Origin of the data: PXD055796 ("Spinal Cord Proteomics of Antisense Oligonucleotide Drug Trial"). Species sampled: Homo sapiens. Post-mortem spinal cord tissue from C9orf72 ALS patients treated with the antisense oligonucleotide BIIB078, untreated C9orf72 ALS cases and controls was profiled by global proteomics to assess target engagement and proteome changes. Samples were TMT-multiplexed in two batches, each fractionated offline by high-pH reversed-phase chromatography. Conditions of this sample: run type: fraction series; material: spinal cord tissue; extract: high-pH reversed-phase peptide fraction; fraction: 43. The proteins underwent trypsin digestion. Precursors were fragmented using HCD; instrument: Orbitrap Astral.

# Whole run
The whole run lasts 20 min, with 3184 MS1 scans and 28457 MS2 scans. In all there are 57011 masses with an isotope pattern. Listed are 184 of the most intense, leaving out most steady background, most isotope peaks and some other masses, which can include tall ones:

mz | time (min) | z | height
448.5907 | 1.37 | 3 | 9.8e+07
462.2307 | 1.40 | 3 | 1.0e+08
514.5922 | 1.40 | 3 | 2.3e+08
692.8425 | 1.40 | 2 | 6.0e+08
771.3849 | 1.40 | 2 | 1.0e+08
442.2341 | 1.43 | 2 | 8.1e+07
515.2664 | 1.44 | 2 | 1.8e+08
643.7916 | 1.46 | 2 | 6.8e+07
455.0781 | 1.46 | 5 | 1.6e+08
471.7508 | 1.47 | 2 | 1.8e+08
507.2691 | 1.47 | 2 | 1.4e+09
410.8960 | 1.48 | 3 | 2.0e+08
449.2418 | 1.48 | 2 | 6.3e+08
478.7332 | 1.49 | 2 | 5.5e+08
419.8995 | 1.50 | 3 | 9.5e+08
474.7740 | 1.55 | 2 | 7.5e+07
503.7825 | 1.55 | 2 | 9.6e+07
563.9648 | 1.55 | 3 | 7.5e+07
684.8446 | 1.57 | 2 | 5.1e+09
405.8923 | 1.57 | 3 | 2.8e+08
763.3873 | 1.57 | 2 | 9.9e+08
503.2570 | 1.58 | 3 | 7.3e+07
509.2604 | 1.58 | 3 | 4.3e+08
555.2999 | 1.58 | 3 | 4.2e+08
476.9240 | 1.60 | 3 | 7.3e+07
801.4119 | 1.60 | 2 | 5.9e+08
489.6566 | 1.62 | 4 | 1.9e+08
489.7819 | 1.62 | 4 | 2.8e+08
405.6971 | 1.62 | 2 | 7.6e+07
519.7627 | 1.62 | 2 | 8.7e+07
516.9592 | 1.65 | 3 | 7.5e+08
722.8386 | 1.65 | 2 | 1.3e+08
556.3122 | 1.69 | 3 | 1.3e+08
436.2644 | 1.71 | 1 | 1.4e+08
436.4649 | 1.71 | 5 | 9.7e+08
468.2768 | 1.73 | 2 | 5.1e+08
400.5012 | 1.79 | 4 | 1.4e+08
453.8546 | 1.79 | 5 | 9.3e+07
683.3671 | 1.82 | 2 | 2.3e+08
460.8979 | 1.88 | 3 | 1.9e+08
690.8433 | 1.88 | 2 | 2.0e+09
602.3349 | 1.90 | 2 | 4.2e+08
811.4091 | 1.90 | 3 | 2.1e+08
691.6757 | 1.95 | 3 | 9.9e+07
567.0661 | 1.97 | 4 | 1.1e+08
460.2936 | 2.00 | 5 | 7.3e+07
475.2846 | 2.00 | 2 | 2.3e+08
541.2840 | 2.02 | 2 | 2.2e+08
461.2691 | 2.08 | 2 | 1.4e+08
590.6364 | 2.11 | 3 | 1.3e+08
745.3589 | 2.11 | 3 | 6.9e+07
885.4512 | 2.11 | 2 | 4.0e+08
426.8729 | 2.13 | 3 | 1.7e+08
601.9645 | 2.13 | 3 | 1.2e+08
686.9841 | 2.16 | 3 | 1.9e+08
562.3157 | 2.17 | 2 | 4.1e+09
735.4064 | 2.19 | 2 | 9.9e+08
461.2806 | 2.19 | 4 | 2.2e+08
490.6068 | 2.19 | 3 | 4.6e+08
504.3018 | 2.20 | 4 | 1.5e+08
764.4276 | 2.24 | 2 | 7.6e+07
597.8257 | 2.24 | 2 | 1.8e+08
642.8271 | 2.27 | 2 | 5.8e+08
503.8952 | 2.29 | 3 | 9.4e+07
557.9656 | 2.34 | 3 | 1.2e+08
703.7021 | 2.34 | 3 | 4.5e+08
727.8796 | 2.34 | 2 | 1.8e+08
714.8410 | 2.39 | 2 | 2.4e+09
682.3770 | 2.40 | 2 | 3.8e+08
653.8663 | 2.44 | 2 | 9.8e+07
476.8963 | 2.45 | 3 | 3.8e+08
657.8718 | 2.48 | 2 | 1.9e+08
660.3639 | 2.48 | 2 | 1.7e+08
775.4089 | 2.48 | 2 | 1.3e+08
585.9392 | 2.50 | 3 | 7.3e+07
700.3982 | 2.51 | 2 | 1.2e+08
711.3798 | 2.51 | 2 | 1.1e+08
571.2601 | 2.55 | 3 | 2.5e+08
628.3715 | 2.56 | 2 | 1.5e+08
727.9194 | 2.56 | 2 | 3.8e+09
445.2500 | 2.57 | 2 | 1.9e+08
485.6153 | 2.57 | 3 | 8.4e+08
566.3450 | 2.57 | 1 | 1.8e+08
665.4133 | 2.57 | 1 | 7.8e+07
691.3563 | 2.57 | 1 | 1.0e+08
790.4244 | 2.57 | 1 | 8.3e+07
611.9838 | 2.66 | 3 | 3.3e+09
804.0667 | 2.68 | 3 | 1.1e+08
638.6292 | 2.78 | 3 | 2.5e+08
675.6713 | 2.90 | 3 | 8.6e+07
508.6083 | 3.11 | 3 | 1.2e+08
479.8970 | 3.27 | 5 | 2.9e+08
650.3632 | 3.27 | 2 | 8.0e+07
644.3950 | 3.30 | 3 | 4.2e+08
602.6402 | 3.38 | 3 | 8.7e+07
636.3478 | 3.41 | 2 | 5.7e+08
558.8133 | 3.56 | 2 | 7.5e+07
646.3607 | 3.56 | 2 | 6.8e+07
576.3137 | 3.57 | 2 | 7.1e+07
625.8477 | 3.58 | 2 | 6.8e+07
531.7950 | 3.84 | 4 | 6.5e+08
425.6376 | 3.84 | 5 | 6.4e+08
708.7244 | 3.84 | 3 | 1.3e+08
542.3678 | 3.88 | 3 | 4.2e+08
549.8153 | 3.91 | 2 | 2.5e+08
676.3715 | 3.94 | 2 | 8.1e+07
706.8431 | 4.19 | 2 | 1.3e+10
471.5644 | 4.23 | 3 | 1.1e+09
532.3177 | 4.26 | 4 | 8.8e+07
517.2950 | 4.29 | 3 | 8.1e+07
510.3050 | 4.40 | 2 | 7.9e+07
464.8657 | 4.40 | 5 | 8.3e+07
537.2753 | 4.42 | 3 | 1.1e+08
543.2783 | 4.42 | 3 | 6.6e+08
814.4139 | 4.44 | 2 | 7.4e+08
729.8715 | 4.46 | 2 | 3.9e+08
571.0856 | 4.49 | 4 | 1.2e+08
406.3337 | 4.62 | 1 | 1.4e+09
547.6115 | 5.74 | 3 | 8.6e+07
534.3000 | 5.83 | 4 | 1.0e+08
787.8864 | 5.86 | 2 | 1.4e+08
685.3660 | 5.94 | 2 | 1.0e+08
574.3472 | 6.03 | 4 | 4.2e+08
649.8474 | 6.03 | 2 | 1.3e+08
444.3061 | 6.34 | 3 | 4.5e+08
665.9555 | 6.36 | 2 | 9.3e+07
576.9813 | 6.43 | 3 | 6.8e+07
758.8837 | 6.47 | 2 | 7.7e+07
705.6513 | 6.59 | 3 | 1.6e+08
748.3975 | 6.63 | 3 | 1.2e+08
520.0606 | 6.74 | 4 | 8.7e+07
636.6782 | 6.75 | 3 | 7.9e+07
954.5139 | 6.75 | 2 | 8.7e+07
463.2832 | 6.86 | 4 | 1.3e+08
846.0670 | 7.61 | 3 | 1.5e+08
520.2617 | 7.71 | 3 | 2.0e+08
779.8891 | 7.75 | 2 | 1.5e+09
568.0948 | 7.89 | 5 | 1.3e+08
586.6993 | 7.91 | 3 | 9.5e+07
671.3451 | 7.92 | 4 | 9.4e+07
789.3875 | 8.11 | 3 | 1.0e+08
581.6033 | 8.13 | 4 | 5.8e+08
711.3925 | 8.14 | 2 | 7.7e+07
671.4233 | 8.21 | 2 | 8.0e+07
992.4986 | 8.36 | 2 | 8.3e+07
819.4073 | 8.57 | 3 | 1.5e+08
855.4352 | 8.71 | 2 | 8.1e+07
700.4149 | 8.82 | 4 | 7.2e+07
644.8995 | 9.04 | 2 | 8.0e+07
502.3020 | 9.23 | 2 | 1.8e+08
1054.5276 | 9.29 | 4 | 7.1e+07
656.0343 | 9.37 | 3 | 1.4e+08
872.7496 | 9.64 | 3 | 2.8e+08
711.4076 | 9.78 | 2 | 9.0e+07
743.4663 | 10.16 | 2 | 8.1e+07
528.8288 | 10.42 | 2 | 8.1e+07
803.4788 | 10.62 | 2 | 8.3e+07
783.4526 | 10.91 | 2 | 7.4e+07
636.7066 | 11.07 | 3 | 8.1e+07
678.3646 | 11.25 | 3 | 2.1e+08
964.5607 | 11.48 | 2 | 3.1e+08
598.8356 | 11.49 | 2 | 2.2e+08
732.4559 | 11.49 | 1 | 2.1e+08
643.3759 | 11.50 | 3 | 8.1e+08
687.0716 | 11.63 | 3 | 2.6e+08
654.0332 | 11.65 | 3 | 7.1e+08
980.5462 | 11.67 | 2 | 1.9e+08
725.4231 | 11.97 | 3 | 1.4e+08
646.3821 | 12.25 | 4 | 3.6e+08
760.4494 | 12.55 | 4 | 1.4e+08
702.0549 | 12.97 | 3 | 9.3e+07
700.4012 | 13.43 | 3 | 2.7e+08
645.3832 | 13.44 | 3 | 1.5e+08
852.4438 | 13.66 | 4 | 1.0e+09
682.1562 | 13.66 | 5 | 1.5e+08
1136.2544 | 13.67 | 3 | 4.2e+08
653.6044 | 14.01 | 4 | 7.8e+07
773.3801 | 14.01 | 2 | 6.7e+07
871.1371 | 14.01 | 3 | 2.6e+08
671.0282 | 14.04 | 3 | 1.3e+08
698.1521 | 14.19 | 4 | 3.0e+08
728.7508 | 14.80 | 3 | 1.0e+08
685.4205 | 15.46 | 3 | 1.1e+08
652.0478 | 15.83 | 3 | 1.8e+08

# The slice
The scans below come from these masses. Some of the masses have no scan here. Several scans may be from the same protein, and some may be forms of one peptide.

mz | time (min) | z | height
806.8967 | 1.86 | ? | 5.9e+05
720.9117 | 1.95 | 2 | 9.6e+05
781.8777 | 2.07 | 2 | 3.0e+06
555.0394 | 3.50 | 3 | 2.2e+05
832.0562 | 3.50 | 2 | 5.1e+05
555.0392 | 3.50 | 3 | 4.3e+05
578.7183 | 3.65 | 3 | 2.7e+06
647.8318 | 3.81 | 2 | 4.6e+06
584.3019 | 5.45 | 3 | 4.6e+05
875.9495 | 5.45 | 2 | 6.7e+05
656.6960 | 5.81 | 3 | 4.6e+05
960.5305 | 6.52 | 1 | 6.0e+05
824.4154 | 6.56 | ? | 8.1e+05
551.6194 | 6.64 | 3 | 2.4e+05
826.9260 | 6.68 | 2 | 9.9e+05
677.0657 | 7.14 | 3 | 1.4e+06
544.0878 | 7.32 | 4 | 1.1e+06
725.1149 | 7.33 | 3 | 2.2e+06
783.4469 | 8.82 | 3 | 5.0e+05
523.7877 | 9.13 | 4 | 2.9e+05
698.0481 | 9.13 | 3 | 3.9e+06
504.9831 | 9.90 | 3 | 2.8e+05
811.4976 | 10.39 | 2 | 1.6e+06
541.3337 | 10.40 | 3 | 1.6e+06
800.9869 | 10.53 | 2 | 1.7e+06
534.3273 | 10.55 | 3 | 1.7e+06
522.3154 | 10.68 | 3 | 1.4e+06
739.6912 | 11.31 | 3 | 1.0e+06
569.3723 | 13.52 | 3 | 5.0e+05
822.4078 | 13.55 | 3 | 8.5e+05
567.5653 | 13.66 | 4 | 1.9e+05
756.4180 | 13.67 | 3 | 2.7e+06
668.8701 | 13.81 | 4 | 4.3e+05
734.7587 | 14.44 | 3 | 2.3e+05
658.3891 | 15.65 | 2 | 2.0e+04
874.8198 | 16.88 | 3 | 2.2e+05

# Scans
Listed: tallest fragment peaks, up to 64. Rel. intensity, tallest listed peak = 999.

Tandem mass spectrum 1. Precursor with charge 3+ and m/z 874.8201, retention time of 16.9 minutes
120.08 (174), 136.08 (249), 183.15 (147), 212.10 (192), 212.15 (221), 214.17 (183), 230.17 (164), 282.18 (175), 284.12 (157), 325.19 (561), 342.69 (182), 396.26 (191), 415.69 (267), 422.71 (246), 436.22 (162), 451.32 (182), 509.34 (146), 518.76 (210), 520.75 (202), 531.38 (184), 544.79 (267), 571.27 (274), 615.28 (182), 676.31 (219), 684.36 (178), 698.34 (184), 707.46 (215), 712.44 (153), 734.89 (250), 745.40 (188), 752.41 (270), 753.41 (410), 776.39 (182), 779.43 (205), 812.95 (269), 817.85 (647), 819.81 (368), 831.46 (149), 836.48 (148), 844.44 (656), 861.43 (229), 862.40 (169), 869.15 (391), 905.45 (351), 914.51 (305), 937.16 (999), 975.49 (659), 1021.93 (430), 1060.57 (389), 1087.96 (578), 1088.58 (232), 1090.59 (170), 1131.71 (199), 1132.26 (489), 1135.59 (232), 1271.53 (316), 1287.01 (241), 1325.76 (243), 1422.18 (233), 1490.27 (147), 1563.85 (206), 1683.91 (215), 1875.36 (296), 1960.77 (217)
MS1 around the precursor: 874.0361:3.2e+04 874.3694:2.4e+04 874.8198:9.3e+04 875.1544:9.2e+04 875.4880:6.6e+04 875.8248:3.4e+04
Annotated peaks: 975.49 is b5, 869.15 is precursor-NH3^3, 1060.57 is a6, 752.41 is y4, 136.08 is Y immonium, 1088.58 is b6, 451.32 is y1, 684.36 is b3-H2O, 120.08 is F immonium, 862.40 is b4
Putative IDs:
1. (+304.21)-YFSC(+57.02)LIPLNVLFVEDGK(+304.21) (prob. 60%)
2. other (prob. 40%)
Protein: AP-2 complex subunit beta (AP2B1, P63010), if the peptide is right

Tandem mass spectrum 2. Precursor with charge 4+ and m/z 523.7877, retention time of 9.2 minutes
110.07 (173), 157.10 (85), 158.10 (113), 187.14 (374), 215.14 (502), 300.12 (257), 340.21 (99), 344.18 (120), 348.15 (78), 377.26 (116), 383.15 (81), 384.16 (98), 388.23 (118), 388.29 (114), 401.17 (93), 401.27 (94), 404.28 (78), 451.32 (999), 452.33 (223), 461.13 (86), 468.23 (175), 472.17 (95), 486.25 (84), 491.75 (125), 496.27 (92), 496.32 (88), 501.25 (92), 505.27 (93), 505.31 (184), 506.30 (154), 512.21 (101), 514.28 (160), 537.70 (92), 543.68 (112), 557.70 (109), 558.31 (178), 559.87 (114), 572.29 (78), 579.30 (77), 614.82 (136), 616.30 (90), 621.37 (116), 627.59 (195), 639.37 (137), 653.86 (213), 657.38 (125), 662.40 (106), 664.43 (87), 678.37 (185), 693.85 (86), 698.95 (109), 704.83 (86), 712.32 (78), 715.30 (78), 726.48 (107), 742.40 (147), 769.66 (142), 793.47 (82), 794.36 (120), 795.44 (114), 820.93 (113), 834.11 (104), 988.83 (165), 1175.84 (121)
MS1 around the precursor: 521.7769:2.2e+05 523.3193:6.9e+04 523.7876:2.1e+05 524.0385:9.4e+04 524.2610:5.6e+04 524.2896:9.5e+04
Annotated peaks: 451.32 is y1, 215.14 is b2, 187.14 is a2, 300.12 is int PSD, 653.86 is y9^2, 558.31 is b5, 639.37 is b6-H2O, 657.38 is b6, 344.18 is int TLE, 388.23 is y4-H2O^2, 401.17 is int PSDT, 664.43 is y3, 793.47 is y4
Putative IDs:
1. TITLEVEPSDTIENVK(+304.21) (prob. 90%)
Protein: Ubiquitin-ribosomal protein eL40 fusion protein (UBA52, P62987) (or a close relative)

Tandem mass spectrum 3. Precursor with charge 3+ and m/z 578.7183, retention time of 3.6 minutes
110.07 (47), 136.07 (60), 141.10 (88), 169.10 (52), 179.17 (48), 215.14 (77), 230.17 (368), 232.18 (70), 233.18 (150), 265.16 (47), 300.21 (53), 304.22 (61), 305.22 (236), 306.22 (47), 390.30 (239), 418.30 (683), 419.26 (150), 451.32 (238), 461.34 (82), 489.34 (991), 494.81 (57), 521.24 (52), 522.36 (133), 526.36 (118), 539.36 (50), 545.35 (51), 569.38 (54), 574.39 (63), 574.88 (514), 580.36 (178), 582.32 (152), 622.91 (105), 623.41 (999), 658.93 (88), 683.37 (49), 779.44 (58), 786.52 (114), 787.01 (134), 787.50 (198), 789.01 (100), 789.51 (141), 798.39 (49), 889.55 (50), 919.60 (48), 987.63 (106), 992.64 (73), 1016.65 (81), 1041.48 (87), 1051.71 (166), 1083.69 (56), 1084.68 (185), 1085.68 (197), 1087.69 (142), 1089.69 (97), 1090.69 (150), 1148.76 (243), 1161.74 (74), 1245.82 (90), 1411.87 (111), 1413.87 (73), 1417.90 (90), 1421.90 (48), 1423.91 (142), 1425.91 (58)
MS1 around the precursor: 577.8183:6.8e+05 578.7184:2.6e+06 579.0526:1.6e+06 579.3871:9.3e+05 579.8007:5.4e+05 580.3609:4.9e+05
Annotated peaks: 623.41 is y6^2, 489.34 is b2, 418.30 is b1, 574.88 is y5^2, 1148.76 is y5, 390.30 is a1, 305.22 is whole tag, 1051.71 is y4, 522.36 is y2, 526.36 is y4^2, 1245.82 is y6, 141.10 is int AP-CO, 658.93 is y7^2, 461.34 is a2, 169.10 is int AP
Putative IDs:
1. (+304.21)-LAPPPK(+304.21)K(+304.21)A (prob. 98%)
Protein: Astrocytic phosphoprotein PEA-15 (PEA15, Q15121)

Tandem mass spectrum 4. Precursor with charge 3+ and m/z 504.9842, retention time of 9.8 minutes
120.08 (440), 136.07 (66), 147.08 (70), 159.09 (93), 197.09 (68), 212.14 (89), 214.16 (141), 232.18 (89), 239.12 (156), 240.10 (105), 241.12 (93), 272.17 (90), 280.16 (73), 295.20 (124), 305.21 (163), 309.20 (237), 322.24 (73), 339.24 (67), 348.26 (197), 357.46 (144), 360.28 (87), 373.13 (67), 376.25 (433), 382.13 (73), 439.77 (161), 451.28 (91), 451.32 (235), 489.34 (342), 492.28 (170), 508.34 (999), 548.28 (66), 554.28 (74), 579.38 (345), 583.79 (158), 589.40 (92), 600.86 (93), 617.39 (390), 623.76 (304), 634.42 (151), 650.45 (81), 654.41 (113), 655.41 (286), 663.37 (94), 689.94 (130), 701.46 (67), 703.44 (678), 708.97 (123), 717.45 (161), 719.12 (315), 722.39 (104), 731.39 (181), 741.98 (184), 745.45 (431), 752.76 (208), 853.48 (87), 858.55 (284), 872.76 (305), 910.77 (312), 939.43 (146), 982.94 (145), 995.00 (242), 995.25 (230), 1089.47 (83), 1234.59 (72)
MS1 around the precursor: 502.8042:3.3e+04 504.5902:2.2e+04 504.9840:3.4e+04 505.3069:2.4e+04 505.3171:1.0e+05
Annotated peaks: 508.34 is y2, 120.08 is F immonium, 376.25 is b1, 745.45 is b4, 617.39 is b3, 489.34 is b2, 655.41 is y3, 858.55 is b5, 451.32 is y1, 348.26 is a1, 305.21 is whole tag, 717.45 is a4, 589.40 is a3
Putative IDs:
1. (+304.21)-AIQQLFGK(+304.21) (prob. 95%)
Protein: Vacuolar protein sorting-associated protein 53 homolog (VPS53, Q5VIR6)

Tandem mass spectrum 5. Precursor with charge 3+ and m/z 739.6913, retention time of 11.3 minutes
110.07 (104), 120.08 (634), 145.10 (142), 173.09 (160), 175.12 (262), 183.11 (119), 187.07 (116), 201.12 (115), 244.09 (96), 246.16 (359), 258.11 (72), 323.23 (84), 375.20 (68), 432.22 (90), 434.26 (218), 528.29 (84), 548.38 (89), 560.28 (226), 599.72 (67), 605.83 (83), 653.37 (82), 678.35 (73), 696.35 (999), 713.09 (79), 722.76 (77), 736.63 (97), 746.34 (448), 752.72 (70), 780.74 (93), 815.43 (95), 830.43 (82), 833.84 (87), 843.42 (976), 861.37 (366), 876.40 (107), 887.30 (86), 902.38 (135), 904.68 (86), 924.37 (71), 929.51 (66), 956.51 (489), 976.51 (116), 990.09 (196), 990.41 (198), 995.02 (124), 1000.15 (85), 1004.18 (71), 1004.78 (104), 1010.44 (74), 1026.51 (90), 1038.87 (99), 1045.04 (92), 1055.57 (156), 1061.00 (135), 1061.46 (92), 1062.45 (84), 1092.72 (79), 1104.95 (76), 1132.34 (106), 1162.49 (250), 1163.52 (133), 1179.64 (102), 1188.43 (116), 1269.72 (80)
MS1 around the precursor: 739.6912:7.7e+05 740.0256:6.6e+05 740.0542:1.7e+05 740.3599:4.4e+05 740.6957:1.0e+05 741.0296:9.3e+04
Annotated peaks: 696.35 is b3, 843.42 is b4, 120.08 is F immonium, 956.51 is b5, 746.34 is y8, 861.37 is y9, 246.16 is y2, 175.12 is y1, 1162.49 is y12, 560.28 is y6, 434.26 is b1, 990.41 is y10, 173.09 is int TA, 1055.57 is b6, 145.10 is int TA-CO, 183.11 is int VT-H2O, 187.07 is int GE, 201.12 is int VT, 244.09 is int GEG, 815.43 is a4, 1061.46 is y11, 432.22 is y4, 258.11 is int EGA, 375.20 is y3
Putative IDs:
1. (+304.21)-EFDFLVTAEDGEGAGEAR (prob. 99%)
Protein: Striatin-3 (STRN3, Q13033)

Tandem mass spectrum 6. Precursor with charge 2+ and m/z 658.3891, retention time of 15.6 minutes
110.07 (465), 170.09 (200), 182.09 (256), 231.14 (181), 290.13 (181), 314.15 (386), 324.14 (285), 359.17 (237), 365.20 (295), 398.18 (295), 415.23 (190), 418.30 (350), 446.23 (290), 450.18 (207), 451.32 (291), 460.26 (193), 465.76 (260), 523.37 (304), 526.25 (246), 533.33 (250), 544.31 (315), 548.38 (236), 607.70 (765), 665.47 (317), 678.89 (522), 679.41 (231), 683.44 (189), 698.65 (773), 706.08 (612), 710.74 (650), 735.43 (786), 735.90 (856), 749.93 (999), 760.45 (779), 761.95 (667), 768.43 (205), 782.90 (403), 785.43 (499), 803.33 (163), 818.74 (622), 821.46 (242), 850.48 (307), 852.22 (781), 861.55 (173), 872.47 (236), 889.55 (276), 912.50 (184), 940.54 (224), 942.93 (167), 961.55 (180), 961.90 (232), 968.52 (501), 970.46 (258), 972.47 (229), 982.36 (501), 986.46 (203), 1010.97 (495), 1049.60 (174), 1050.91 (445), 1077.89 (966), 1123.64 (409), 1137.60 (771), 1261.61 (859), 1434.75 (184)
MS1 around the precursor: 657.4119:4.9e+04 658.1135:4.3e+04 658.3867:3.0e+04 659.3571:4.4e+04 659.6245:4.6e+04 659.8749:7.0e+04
Annotated peaks: none made
Putative IDs: no peptide assigned

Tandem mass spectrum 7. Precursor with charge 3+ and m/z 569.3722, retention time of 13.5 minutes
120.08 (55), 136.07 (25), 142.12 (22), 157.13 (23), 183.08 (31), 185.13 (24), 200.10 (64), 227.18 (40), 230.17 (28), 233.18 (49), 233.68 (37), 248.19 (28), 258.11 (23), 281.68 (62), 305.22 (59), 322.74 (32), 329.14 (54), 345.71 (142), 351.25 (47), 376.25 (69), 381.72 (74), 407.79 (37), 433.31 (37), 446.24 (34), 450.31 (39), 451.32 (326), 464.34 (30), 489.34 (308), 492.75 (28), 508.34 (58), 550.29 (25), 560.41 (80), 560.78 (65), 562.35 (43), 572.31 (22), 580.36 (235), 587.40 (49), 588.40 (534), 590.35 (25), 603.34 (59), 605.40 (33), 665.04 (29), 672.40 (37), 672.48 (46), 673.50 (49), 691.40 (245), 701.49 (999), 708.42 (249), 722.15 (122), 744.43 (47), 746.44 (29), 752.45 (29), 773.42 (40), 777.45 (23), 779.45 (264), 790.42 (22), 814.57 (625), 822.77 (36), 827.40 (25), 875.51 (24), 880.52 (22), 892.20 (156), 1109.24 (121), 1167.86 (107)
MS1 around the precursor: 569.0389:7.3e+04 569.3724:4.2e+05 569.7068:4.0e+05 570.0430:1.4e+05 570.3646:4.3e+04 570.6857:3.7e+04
Annotated peaks: 701.49 is b4, 814.57 is b5, 588.40 is b3, 451.32 is y1, 489.34 is b2, 779.45 is y4, 708.42 is y3, 691.40 is y3-NH3, 580.36 is y2, 345.71 is y3-H2O^2, 560.41 is a3, 381.72 is y4-NH3^2, 376.25 is b1, 200.10 is int AQ, 281.68 is y2-H2O^2, 305.22 is whole tag, 329.14 is int AQE, 673.50 is a4, 562.35 is y2-H2O, 227.18 is int LL, 433.31 is y1-H2O, 875.51 is y5-NH3, 185.13 is int IA, 258.11 is int QE, 157.13 is int IA-CO
Putative IDs:
1. (+304.21)-ALVLLIAQEK(+304.21) (prob. 99%)
Protein: Glutathione synthetase (GSS, P48637)

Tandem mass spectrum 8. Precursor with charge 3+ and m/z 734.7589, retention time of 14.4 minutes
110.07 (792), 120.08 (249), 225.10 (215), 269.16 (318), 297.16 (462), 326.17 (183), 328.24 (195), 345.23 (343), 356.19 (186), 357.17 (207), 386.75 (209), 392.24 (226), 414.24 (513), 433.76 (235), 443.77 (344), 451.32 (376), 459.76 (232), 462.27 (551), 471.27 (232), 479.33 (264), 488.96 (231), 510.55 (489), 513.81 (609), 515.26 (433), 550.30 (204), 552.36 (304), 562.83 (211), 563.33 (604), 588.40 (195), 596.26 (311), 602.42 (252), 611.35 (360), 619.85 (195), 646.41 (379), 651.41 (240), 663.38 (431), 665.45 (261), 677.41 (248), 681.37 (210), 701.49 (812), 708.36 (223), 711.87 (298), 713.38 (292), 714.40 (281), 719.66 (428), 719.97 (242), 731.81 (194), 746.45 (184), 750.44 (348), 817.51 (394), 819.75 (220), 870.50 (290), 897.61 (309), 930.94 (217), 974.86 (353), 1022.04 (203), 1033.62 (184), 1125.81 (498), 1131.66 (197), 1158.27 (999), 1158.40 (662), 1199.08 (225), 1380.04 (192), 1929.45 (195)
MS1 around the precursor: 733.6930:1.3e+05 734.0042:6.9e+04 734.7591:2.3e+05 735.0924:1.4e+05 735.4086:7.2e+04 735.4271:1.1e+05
Annotated peaks: 110.07 is H immonium, 563.33 is b8^2, 462.27 is b6-H2O^2, 663.38 is y6, 646.41 is b3, 269.16 is y2, 433.76 is b5-H2O^2, 471.27 is b6^2, 392.24 is b4^2, 619.85 is b9-H2O^2, 356.19 is y3
Putative IDs:
1. (+304.21)-EVLHTGLAMLGLPPLSHI (prob. 60%)
2. other (prob. 40%)
Protein: DALR anticodon-binding domain-containing protein 3 (DALRD3, Q5D0E6), if the peptide is right

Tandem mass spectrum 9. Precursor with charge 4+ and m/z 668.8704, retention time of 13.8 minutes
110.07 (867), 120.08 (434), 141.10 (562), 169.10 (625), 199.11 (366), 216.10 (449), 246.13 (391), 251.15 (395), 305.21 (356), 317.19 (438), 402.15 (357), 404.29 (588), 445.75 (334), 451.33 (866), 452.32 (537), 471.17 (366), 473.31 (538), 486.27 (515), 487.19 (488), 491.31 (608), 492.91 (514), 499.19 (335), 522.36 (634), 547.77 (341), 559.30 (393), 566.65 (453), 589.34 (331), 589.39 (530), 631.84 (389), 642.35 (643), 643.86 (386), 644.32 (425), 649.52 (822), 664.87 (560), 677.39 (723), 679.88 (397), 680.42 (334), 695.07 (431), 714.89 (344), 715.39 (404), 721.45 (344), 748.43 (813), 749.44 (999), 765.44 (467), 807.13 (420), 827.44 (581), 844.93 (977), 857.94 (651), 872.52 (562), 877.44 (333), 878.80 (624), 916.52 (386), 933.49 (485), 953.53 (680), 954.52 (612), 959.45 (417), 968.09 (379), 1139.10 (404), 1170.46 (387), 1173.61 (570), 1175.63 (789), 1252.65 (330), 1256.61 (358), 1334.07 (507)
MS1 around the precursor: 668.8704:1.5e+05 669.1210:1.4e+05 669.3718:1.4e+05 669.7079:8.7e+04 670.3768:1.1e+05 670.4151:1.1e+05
Annotated peaks: 110.07 is H immonium, 748.43 is b4, 677.39 is b3, 953.53 is y8, 642.35 is y19^3, 491.31 is b2, 404.29 is b1, 1173.61 is y10, 473.31 is b2-H2O, 120.08 is F immonium, 715.39 is y13^2 iso1, 916.52 is b6, 305.21 is whole tag, 714.89 is y13^2, 589.34 is y5
Putative IDs:
1. (+304.21)-VSWAPALGSAAALGYHVQFGPLR (prob. 90%)
Protein: von Willebrand factor A domain-containing protein 1 (VWA1, Q6PCB0)

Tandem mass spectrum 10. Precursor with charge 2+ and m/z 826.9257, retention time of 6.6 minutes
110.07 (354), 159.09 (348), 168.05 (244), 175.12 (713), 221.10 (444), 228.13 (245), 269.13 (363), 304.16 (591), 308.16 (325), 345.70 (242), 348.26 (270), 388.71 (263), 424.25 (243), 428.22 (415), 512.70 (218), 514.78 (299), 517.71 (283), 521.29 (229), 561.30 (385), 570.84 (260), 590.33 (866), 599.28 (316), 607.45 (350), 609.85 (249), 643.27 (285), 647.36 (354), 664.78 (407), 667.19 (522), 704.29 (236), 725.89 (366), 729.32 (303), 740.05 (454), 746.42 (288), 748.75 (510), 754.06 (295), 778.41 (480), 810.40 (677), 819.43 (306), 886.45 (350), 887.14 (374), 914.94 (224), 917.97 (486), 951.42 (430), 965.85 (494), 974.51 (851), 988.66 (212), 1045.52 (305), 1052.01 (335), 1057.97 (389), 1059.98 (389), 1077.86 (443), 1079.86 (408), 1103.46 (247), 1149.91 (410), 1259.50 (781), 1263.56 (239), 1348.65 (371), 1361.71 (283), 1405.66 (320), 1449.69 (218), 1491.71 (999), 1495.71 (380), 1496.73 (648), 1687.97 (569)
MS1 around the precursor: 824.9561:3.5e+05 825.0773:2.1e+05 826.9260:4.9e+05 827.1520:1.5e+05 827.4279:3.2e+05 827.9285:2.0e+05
Annotated peaks: 974.51 is y8, 175.12 is y1, 304.16 is y2, 778.41 is b5, 746.42 is y6, 348.26 is a1
Putative IDs:
1. (+304.21)-AGMDVELTVEER (prob. 70%)
2. other (prob. 30%)
Protein: 14-3-3 protein epsilon (YWHAE, P62258), if the peptide is right

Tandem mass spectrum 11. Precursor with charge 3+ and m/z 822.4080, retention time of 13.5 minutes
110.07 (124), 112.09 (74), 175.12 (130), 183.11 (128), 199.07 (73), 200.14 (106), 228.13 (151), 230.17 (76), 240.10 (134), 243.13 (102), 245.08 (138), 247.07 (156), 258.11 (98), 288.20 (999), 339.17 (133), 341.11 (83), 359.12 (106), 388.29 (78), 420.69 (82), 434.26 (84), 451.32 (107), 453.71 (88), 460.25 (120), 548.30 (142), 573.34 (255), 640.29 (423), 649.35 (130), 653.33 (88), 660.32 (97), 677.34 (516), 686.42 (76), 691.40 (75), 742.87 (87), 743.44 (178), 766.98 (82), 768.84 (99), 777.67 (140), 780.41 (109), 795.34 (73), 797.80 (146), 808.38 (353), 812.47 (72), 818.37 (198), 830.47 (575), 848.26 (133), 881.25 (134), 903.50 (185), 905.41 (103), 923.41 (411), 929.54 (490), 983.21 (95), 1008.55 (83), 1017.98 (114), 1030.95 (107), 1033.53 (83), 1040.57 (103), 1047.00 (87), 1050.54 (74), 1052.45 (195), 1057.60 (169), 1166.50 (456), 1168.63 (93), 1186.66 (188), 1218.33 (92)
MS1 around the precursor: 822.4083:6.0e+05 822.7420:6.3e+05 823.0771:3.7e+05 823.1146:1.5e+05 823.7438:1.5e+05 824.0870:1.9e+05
Annotated peaks: 288.20 is y2, 830.47 is y8, 677.34 is b3, 929.54 is y9, 1166.50 is b7, 923.41 is b5, 808.38 is b4, 573.34 is y5, 1052.45 is b6, 743.44 is y7, 1057.60 is y10, 247.07 is int MD, 228.13 is int NL, 548.30 is b2, 245.08 is int DE, 240.10 is int EQ-H2O, 175.12 is y1, 649.35 is a3, 460.25 is y4, 359.12 is int DEN, 200.14 is int NL-CO, 905.41 is b5-H2O, 1040.57 is y10-NH3, 243.13 is int LE, 258.11 is int EQ, 660.32 is b3-NH3, 1168.63 is y11-H2O, 434.26 is b1, 341.11 is int DEN-H2O, 686.42 is y6, 112.09 is R-NH3 immonium, 812.47 is y8-H2O
Putative IDs:
1. (+304.21)-ENEMDENLEQVSGIIGN(+0.98)LR (prob. 99%)
Protein: Synaptosomal-associated protein 25 (SNAP25, P60880)

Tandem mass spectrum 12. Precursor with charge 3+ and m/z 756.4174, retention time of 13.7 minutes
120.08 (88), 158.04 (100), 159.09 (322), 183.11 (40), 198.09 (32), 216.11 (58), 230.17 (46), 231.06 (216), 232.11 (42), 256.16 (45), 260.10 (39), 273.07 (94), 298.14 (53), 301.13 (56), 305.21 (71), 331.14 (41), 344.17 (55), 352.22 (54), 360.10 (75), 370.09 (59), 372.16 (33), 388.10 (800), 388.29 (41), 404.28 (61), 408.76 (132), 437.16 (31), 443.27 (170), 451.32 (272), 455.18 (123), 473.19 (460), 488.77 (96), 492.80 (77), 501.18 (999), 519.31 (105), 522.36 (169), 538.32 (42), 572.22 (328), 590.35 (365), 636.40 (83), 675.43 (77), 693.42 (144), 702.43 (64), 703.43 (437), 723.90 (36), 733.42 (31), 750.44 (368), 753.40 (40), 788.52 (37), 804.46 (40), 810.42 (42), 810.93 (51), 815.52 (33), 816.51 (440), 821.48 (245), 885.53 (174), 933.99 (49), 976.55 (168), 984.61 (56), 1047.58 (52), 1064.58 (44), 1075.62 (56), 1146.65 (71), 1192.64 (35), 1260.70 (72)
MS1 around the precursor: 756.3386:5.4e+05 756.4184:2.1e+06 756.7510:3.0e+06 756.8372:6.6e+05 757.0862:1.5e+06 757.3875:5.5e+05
Annotated peaks: 816.51 is b5, 703.43 is b4, 750.44 is y5, 590.35 is b3, 159.09 is W immonium, 451.32 is y1, 821.48 is y6, 522.36 is y2, 976.55 is b6, 693.42 is y4, 519.31 is b2, 636.40 is y3, 675.43 is a4, 1260.70 is b10, 305.21 is whole tag, 1146.65 is b8, 404.28 is b1, 301.13 is int GGW, 1075.62 is b7, 1064.58 is y8, 331.14 is int C(+57.02)VA, 804.46 is y6-NH3, 788.52 is a5, 1192.64 is y10, 372.16 is int AGGW, 733.42 is y5-NH3
Putative IDs:
1. (+304.21)-VDAILC(+57.02)VAGGWAGGNAK(+304.21) (prob. 99%)
Protein: Dihydropteridine reductase (QDPR, P09417)

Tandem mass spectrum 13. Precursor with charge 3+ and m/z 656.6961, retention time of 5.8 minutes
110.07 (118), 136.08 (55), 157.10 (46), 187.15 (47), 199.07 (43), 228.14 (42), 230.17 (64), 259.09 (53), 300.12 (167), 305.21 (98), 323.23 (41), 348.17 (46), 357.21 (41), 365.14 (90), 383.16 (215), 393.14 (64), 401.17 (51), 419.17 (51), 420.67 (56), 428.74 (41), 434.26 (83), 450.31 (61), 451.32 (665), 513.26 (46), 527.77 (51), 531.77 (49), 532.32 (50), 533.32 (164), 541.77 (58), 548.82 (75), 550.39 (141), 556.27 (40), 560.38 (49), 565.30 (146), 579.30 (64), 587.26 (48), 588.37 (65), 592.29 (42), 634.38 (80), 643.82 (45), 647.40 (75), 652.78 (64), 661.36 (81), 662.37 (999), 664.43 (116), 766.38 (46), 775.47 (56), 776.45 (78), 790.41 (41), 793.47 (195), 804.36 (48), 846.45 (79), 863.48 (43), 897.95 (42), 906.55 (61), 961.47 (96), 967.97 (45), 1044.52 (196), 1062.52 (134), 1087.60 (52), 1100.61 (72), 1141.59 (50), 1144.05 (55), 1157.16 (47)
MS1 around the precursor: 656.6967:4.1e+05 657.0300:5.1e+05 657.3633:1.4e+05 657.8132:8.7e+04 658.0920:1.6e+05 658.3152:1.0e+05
Relative to scan 2, the neutral mass is about 124.06 Da lighter. Recurring here: that scan's y1, y3 and y4. Moved by the same mass: scan 2's b5 to 434.26 (b1 here), b6 to 533.32 (b2 here).
Annotated peaks: 662.37 is b3, 451.32 is y1, 1044.52 is b7-H2O, 793.47 is y4, 300.12 is int PSD, 533.32 is b2, 550.39 is y2, 1062.52 is b7, 664.43 is y3, 305.21 is whole tag, 961.47 is b6, 434.26 is b1, 634.38 is a3, 846.45 is b5, 776.45 is y4-NH3, 647.40 is y3-NH3, 906.55 is y5, 775.47 is y4-H2O, 401.17 is int PSDT
Putative IDs:
1. (+304.21)-EVEPSDTIENVK(+304.21) (prob. 99%)
Protein: Ubiquitin-ribosomal protein eL40 fusion protein (UBA52, P62987) (or a close relative)

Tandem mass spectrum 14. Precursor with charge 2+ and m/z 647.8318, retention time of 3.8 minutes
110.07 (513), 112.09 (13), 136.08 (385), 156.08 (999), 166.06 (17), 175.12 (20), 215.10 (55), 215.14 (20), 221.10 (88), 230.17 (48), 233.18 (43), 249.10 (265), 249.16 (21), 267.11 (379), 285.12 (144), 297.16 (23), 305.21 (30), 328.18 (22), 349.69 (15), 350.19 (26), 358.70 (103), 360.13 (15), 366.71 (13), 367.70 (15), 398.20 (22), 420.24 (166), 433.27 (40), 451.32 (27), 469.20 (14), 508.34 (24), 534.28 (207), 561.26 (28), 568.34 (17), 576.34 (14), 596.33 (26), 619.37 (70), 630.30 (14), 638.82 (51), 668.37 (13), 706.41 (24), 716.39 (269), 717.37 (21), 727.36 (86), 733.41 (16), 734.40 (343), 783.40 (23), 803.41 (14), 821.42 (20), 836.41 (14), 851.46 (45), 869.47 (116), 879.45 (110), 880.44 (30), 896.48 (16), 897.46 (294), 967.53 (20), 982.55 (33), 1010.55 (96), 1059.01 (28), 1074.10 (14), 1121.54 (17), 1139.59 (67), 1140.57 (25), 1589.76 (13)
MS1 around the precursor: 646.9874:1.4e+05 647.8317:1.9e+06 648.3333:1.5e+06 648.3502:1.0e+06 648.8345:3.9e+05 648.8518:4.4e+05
Annotated peaks: 156.08 is y1, 110.07 is H immonium, 136.08 is Y immonium, 267.11 is y2-H2O, 734.40 is b4, 897.46 is b5, 716.39 is b4-H2O, 534.28 is b2, 420.24 is b1, 285.12 is y2, 869.47 is a5, 879.45 is b5-H2O, 1010.55 is b6, 619.37 is a3, 1139.59 is b7, 982.55 is a6, 305.21 is whole tag, 880.44 is b5-NH3, 561.26 is y4, 706.41 is a4, 398.20 is y3, 717.37 is b4-NH3
Putative IDs:
1. (+304.21)-DNLSYIEH (prob. 99%)
Protein: Astrocytic phosphoprotein PEA-15 (PEA15, Q15121)

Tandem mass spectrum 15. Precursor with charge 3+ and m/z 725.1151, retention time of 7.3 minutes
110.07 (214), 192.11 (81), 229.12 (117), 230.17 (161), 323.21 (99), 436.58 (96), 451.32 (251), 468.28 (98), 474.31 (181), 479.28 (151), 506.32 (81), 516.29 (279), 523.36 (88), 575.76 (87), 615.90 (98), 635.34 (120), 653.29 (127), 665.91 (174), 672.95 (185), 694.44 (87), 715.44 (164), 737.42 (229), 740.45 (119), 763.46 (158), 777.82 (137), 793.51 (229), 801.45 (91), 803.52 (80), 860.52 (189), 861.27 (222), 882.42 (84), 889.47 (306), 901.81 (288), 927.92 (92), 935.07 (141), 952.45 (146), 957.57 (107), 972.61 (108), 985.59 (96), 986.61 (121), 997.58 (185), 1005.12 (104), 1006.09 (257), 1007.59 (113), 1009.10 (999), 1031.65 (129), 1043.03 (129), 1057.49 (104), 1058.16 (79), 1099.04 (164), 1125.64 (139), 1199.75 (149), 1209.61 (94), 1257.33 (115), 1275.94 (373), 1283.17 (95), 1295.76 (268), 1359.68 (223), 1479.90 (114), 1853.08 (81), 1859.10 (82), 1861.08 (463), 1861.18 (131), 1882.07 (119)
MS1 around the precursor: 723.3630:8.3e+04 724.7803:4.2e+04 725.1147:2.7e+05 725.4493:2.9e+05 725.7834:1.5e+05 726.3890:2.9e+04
Annotated peaks: 451.32 is y1, 793.51 is b4, 860.52 is y5, 763.46 is y4, 479.28 is y6^2, 1199.75 is b8-NH3, 1125.64 is y8, 1031.65 is b6-NH3, 740.45 is y11^2, 1479.90 is y11, 957.57 is y6, 468.28 is b1, 694.44 is b3
Putative IDs:
1. (+304.21)-YLIVVRPAPPPSQK(+304.21) (prob. 99%)
Protein: Target of Nesh-SH3 (ABI3BP, Q7Z7G0)

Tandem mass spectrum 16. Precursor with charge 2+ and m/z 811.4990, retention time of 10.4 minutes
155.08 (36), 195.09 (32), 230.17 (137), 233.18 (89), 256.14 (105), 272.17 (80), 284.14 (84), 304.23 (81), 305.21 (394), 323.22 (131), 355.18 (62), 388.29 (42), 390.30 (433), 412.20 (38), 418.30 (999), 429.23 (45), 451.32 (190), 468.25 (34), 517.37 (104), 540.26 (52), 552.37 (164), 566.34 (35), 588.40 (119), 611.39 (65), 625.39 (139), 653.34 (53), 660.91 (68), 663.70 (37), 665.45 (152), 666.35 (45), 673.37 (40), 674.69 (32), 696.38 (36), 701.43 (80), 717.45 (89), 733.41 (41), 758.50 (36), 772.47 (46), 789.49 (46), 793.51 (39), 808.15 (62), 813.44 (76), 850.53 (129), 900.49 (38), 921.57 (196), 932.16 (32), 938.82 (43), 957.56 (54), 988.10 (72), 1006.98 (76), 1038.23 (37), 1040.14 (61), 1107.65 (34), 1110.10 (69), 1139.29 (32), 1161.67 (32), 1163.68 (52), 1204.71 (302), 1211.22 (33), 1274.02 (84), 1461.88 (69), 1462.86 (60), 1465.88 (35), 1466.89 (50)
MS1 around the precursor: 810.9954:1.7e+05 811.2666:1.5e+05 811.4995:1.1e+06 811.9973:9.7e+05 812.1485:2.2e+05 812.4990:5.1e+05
Annotated peaks: 418.30 is b1, 390.30 is a1, 305.21 is whole tag, 1204.71 is y8, 921.57 is y6, 451.32 is y1, 552.37 is y2, 665.45 is y3, 850.53 is y5, 256.14 is int PW-CO, 284.14 is int PW, 701.43 is b3, 355.18 is int PWA, 957.56 is b6, 653.34 is int PWAGQL, 540.26 is int PWAGQ, 772.47 is b4, 793.51 is y4, 412.20 is int PWAG, 1107.65 is y7
Putative IDs:
1. (+304.21)-LPWAGQLTK(+304.21) (prob. 99%)
Protein: Pre-B-cell leukemia transcription factor-interacting protein 1 (PBXIP1, Q96AQ6)

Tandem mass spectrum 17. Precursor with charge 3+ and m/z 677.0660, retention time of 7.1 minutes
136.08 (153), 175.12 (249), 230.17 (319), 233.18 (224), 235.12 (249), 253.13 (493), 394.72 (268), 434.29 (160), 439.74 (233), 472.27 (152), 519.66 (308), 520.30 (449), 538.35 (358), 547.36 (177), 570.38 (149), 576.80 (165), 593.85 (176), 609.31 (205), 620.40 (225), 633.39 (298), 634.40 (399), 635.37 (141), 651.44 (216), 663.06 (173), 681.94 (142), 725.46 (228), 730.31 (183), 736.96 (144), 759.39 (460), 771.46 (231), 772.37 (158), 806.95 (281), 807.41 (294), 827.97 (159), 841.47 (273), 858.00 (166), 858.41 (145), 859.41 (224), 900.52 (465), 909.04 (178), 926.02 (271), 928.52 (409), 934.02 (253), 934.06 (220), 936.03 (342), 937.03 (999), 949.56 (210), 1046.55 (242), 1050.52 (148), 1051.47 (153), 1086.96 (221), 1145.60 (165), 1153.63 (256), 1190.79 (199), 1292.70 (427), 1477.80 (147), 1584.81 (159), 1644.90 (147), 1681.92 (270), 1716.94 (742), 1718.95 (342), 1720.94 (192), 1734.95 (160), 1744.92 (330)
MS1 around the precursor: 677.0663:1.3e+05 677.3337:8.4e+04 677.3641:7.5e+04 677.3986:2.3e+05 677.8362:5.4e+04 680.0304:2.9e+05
Annotated peaks: 1292.70 is y11, 634.40 is b6^2, 175.12 is y1, 1046.55 is y9, 1145.60 is y10, 827.97 is b9^2, 570.38 is b5^2, 681.94 is b7-H2O^2
Putative IDs:
1. (+304.21)-K(+304.21)FVGVQLC(+57.02)NSLR (prob. 90%)
Protein: Target of Nesh-SH3 (ABI3BP, Q7Z7G0)

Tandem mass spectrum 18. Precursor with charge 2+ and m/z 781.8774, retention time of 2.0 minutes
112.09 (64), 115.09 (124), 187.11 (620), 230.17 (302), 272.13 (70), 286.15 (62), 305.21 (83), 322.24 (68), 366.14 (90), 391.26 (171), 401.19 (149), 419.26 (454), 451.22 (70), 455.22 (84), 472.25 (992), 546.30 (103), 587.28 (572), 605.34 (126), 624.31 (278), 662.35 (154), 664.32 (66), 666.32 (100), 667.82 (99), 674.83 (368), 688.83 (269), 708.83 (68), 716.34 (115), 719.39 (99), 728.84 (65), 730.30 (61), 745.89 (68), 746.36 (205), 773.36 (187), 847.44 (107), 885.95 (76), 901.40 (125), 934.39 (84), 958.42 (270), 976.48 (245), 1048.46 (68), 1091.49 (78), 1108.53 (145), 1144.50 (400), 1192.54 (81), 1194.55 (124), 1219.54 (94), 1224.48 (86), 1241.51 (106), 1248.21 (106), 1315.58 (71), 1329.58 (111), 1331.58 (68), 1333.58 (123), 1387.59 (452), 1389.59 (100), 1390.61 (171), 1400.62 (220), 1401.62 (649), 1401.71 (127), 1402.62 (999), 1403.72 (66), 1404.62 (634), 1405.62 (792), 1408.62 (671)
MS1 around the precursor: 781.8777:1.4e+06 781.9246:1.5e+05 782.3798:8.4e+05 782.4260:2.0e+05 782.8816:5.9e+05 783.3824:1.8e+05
Annotated peaks: 472.25 is y4, 187.11 is y2, 587.28 is y5, 419.26 is b1, 1144.50 is y10, 624.31 is b8^2, 958.42 is y9, 688.83 is b9^2, 976.48 is b6, 773.36 is precursor-NH3^2, 391.26 is a1, 662.35 is b3, 605.34 is b2, 901.40 is y8, 847.44 is b5, 719.39 is b4, 455.22 is y4-NH3, 305.21 is whole tag, 1091.49 is b7, 728.84 is b10-NH3^2, 112.09 is R-NH3 immonium
Putative IDs:
1. (+304.21)-NWGGQEDREPA (prob. 99%)
Protein: Pre-B-cell leukemia transcription factor-interacting protein 1 (PBXIP1, Q96AQ6)

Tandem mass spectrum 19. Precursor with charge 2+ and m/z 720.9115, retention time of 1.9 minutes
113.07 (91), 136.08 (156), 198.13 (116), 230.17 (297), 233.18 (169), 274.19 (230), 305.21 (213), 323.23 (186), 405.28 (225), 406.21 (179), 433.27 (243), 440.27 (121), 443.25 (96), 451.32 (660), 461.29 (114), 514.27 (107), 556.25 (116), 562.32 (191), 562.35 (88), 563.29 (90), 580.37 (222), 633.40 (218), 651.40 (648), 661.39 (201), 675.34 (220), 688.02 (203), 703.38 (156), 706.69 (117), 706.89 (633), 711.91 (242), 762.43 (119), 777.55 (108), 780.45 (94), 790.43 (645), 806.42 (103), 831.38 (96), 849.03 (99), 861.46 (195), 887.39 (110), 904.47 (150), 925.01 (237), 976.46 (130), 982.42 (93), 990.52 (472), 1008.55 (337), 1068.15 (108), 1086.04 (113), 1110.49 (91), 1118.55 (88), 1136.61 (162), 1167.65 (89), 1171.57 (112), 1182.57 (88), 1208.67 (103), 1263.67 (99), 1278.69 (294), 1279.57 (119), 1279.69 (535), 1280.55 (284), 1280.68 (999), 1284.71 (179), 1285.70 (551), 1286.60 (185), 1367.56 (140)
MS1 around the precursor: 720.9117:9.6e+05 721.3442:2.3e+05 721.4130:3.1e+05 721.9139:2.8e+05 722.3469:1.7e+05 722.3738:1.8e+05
Annotated peaks: 451.32 is y1, 651.40 is y3, 790.43 is b4, 990.52 is b6, 1008.55 is y6, 433.27 is b1, 711.91 is precursor-H2O^2, 405.28 is a1, 580.37 is y2, 633.40 is a3, 305.21 is whole tag, 661.39 is b3, 861.46 is b5, 562.32 is b2, 762.43 is y4-H2O, 780.45 is y4, 562.35 is y2-H2O
Putative IDs:
1. (+304.21)-QEVEAEK(+304.21) (prob. 99%)
Protein: Pleckstrin homology domain-containing family A member 6 (PLEKHA6, Q9Y2H5)

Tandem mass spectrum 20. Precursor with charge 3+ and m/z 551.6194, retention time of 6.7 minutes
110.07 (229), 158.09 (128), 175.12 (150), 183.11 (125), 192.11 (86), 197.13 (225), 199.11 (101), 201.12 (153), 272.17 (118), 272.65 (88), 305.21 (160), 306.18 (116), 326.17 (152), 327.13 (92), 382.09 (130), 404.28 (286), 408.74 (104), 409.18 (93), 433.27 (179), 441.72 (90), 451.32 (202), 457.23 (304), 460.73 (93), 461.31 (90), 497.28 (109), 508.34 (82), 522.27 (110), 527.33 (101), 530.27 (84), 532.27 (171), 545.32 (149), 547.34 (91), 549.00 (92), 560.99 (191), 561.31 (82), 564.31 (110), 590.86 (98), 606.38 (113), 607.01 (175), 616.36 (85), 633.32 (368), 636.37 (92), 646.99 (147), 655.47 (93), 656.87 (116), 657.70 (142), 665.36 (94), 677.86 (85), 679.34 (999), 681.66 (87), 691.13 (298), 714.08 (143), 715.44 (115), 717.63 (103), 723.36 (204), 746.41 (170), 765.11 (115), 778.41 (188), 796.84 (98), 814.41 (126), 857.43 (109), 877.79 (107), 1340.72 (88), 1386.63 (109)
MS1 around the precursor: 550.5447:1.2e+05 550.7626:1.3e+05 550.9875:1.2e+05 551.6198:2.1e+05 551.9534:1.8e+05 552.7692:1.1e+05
Annotated peaks: 679.34 is b4, 633.32 is y5, 457.23 is int DVEL, 778.41 is b5, 433.27 is b2, 532.27 is y4, 746.41 is y6, 305.21 is whole tag, 175.12 is y1, 158.09 is y1-NH3, 564.31 is b3, 857.43 is y7-H2O
Putative IDs:
1. (+304.21)-AGMDVELTVEER (prob. 99%)
Protein: 14-3-3 protein epsilon (YWHAE, P62258)

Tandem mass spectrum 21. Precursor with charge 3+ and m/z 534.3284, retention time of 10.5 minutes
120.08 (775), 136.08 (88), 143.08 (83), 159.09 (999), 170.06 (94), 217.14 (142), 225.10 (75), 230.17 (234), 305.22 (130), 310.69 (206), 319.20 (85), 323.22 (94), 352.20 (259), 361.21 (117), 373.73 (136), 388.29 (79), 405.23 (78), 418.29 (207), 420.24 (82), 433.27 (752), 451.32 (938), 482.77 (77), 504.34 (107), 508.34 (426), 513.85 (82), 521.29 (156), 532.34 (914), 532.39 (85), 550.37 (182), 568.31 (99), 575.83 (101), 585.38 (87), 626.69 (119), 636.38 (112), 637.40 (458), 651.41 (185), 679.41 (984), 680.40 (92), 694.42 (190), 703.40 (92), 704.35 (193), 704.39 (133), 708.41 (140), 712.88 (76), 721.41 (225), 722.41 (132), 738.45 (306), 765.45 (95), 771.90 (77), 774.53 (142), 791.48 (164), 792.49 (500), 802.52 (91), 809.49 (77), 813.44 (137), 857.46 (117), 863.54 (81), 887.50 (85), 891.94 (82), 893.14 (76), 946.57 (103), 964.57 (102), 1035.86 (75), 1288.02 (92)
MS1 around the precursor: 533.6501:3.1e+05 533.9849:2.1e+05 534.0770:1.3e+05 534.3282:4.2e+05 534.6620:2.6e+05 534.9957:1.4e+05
Annotated peaks: 159.09 is W immonium, 679.41 is b3, 451.32 is y1, 532.34 is b2, 120.08 is F immonium, 433.27 is b1, 792.49 is b4, 637.40 is y2, 738.45 is y3, 721.41 is y3-NH3, 310.69 is y2-NH3^2, 651.41 is a3, 305.22 is whole tag, 361.21 is y3-NH3^2, 504.34 is a2, 946.57 is b6-H2O, 964.57 is b6, 319.20 is y2^2
Putative IDs:
1. (+304.21)-QVFLATWK(+304.21) (prob. 99%)
Protein: AP-2 complex subunit beta (AP2B1, P63010)

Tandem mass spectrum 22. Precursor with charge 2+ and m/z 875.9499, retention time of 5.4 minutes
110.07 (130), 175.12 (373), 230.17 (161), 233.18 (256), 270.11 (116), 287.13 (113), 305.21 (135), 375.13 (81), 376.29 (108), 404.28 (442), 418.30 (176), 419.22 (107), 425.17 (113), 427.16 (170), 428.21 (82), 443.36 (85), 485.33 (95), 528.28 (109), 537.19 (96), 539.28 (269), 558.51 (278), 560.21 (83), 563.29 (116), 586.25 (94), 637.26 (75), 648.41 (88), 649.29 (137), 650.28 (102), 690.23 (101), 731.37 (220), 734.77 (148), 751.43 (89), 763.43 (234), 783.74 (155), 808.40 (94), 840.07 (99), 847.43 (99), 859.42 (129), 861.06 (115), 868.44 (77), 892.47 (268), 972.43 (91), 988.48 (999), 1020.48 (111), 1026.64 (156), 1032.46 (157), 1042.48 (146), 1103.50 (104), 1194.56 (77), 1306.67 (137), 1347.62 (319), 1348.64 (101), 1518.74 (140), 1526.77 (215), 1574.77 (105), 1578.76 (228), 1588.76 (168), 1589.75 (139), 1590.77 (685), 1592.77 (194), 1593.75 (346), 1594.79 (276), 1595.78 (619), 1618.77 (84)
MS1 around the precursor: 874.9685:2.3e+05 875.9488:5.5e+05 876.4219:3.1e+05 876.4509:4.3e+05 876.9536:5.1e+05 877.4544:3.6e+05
Annotated peaks: 988.48 is y8, 404.28 is b1, 175.12 is y1, 1347.62 is y11, 892.47 is b5, 763.43 is b4, 731.37 is y6, 305.21 is whole tag, 859.42 is y7, 287.13 is y2-NH3, 528.28 is y4-NH3, 376.29 is a1, 1103.50 is y9, 648.41 is b3, 428.21 is int GEQL
Putative IDs:
1. (+304.21)-VMLDEQGEQLER (prob. 99%)
Protein: Synaptosomal-associated protein 25 (SNAP25, P60880)

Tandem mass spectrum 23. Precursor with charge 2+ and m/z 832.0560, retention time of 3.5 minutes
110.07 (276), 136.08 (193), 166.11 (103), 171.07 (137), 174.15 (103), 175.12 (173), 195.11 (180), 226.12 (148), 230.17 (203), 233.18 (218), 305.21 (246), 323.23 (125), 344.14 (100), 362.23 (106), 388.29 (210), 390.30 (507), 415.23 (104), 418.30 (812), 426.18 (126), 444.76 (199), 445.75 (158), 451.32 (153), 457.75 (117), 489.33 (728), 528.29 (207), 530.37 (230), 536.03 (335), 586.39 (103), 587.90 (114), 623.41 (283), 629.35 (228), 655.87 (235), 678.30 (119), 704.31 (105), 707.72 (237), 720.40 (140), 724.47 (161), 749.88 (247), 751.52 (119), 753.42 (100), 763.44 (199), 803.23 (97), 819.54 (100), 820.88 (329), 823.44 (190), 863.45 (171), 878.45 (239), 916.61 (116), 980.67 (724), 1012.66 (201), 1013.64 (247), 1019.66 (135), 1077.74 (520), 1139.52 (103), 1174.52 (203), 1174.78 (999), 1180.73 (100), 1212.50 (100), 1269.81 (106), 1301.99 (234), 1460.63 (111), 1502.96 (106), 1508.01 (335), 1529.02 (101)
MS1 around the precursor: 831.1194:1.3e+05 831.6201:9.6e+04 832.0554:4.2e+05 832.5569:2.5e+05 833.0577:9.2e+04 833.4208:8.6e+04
Against scan 3, the neutral mass is about 71.04 Da lighter. The peaks in common include scan 3's b1 and b2. Moved by the same mass, divided by the ion's charge: that scan's y2 to 451.32 (y1 here), y4 to 980.67 (y3 here), y5 to 1077.74 (y4 here), y6 to 1174.78 (y5 here), y6^2 to 587.90 (y5^2 here).
Annotated peaks: 1174.78 is y5, 418.30 is b1, 489.33 is b2, 980.67 is y3, 1077.74 is y4, 390.30 is a1, 623.41 is y6^2, 305.21 is whole tag, 451.32 is y1, 587.90 is y5^2, 586.39 is b3
Putative IDs:
1. (+304.21)-LAPPPK(+304.21)K(+304.21) (prob. 85%)
2. other (prob. 15%)
Protein: Astrocytic phosphoprotein PEA-15 (PEA15, Q15121)

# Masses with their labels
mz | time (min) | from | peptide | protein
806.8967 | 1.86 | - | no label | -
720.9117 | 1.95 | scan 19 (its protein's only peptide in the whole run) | (+304.21)-QEVEAEK(+304.21) | PLEKHA6 (rests on one peptide)
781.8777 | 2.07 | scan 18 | (+304.21)-NWGGQEDREPA | PBXIP1
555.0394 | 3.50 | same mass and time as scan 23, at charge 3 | (+304.21)-LAPPPK(+304.21)K(+304.21) | PEA15
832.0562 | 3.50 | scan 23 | (+304.21)-LAPPPK(+304.21)K(+304.21) | PEA15
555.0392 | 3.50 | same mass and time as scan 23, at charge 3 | (+304.21)-LAPPPK(+304.21)K(+304.21) | PEA15
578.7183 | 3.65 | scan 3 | (+304.21)-LAPPPK(+304.21)K(+304.21)A | PEA15
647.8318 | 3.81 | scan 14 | (+304.21)-DNLSYIEH | PEA15
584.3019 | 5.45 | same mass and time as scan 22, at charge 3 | (+304.21)-VMLDEQGEQLER | SNAP25
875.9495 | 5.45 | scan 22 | (+304.21)-VMLDEQGEQLER | SNAP25
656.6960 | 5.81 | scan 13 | (+304.21)-EVEPSDTIENVK(+304.21) | UBA52 (or a close relative)
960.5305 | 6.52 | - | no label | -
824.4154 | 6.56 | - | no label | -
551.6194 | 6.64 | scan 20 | (+304.21)-AGMDVELTVEER | YWHAE
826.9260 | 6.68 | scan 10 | (+304.21)-AGMDVELTVEER (uncertain) | YWHAE, if the peptide is right
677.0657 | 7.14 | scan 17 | (+304.21)-K(+304.21)FVGVQLC(+57.02)NSLR | ABI3BP
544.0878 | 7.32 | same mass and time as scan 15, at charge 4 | (+304.21)-YLIVVRPAPPPSQK(+304.21) | ABI3BP
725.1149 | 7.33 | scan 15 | (+304.21)-YLIVVRPAPPPSQK(+304.21) | ABI3BP
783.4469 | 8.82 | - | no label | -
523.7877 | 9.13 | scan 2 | TITLEVEPSDTIENVK(+304.21) | UBA52 (or a close relative)
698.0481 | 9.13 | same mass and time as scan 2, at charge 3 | TITLEVEPSDTIENVK(+304.21) | UBA52 (or a close relative)
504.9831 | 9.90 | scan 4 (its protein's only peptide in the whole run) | (+304.21)-AIQQLFGK(+304.21) | VPS53 (rests on one peptide)
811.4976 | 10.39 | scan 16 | (+304.21)-LPWAGQLTK(+304.21) | PBXIP1
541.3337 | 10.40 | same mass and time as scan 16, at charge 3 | (+304.21)-LPWAGQLTK(+304.21) | PBXIP1
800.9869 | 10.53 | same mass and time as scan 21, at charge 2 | (+304.21)-QVFLATWK(+304.21) | AP2B1
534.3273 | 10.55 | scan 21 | (+304.21)-QVFLATWK(+304.21) | AP2B1
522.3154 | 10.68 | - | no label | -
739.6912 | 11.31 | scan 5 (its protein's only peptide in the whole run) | (+304.21)-EFDFLVTAEDGEGAGEAR | STRN3 (rests on one peptide)
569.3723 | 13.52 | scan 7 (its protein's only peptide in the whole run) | (+304.21)-ALVLLIAQEK(+304.21) | GSS (rests on one peptide)
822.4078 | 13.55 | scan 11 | (+304.21)-ENEMDENLEQVSGIIGN(+0.98)LR | SNAP25
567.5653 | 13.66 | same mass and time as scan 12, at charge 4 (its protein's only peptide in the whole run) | (+304.21)-VDAILC(+57.02)VAGGWAGGNAK(+304.21) | QDPR (rests on one peptide)
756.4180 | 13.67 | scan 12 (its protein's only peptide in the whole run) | (+304.21)-VDAILC(+57.02)VAGGWAGGNAK(+304.21) | QDPR (rests on one peptide)
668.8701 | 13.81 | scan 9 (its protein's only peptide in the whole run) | (+304.21)-VSWAPALGSAAALGYHVQFGPLR | VWA1 (rests on one peptide)
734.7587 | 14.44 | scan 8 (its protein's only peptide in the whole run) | (+304.21)-EVLHTGLAMLGLPPLSHI (uncertain) | DALRD3, if the peptide is right (rests on one peptide)
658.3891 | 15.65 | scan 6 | no label | -
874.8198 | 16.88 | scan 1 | (+304.21)-YFSC(+57.02)LIPLNVLFVEDGK(+304.21) (uncertain) | AP2B1, if the peptide is right

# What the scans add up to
- Scans 2 and 13: 2 peptides of Ubiquitin-ribosomal protein eL40 fusion protein (UBA52, P62987). These scans cover residues 12-27 of its 128 residues. Each could also come from a close relative.
- Scans 3, 14 and 23: 3 peptides of Astrocytic phosphoprotein PEA-15 (PEA15, Q15121). These scans cover residues 58-65 and 123-130 of its 130 residues.
- Scans 11 and 22: 2 peptides of Synaptosomal-associated protein 25 (SNAP25, P60880). These scans cover residues 48-59 and 143-161 of its 206 residues.
- Scans 15 and 17: 2 peptides of Target of Nesh-SH3 (ABI3BP, Q7Z7G0). These scans cover residues 92-105 and 968-979 of its 1068 residues.
- Scans 16 and 18: 2 peptides of Pre-B-cell leukemia transcription factor-interacting protein 1 (PBXIP1, Q96AQ6). These scans cover residues 504-514 and 626-634 of its 731 residues.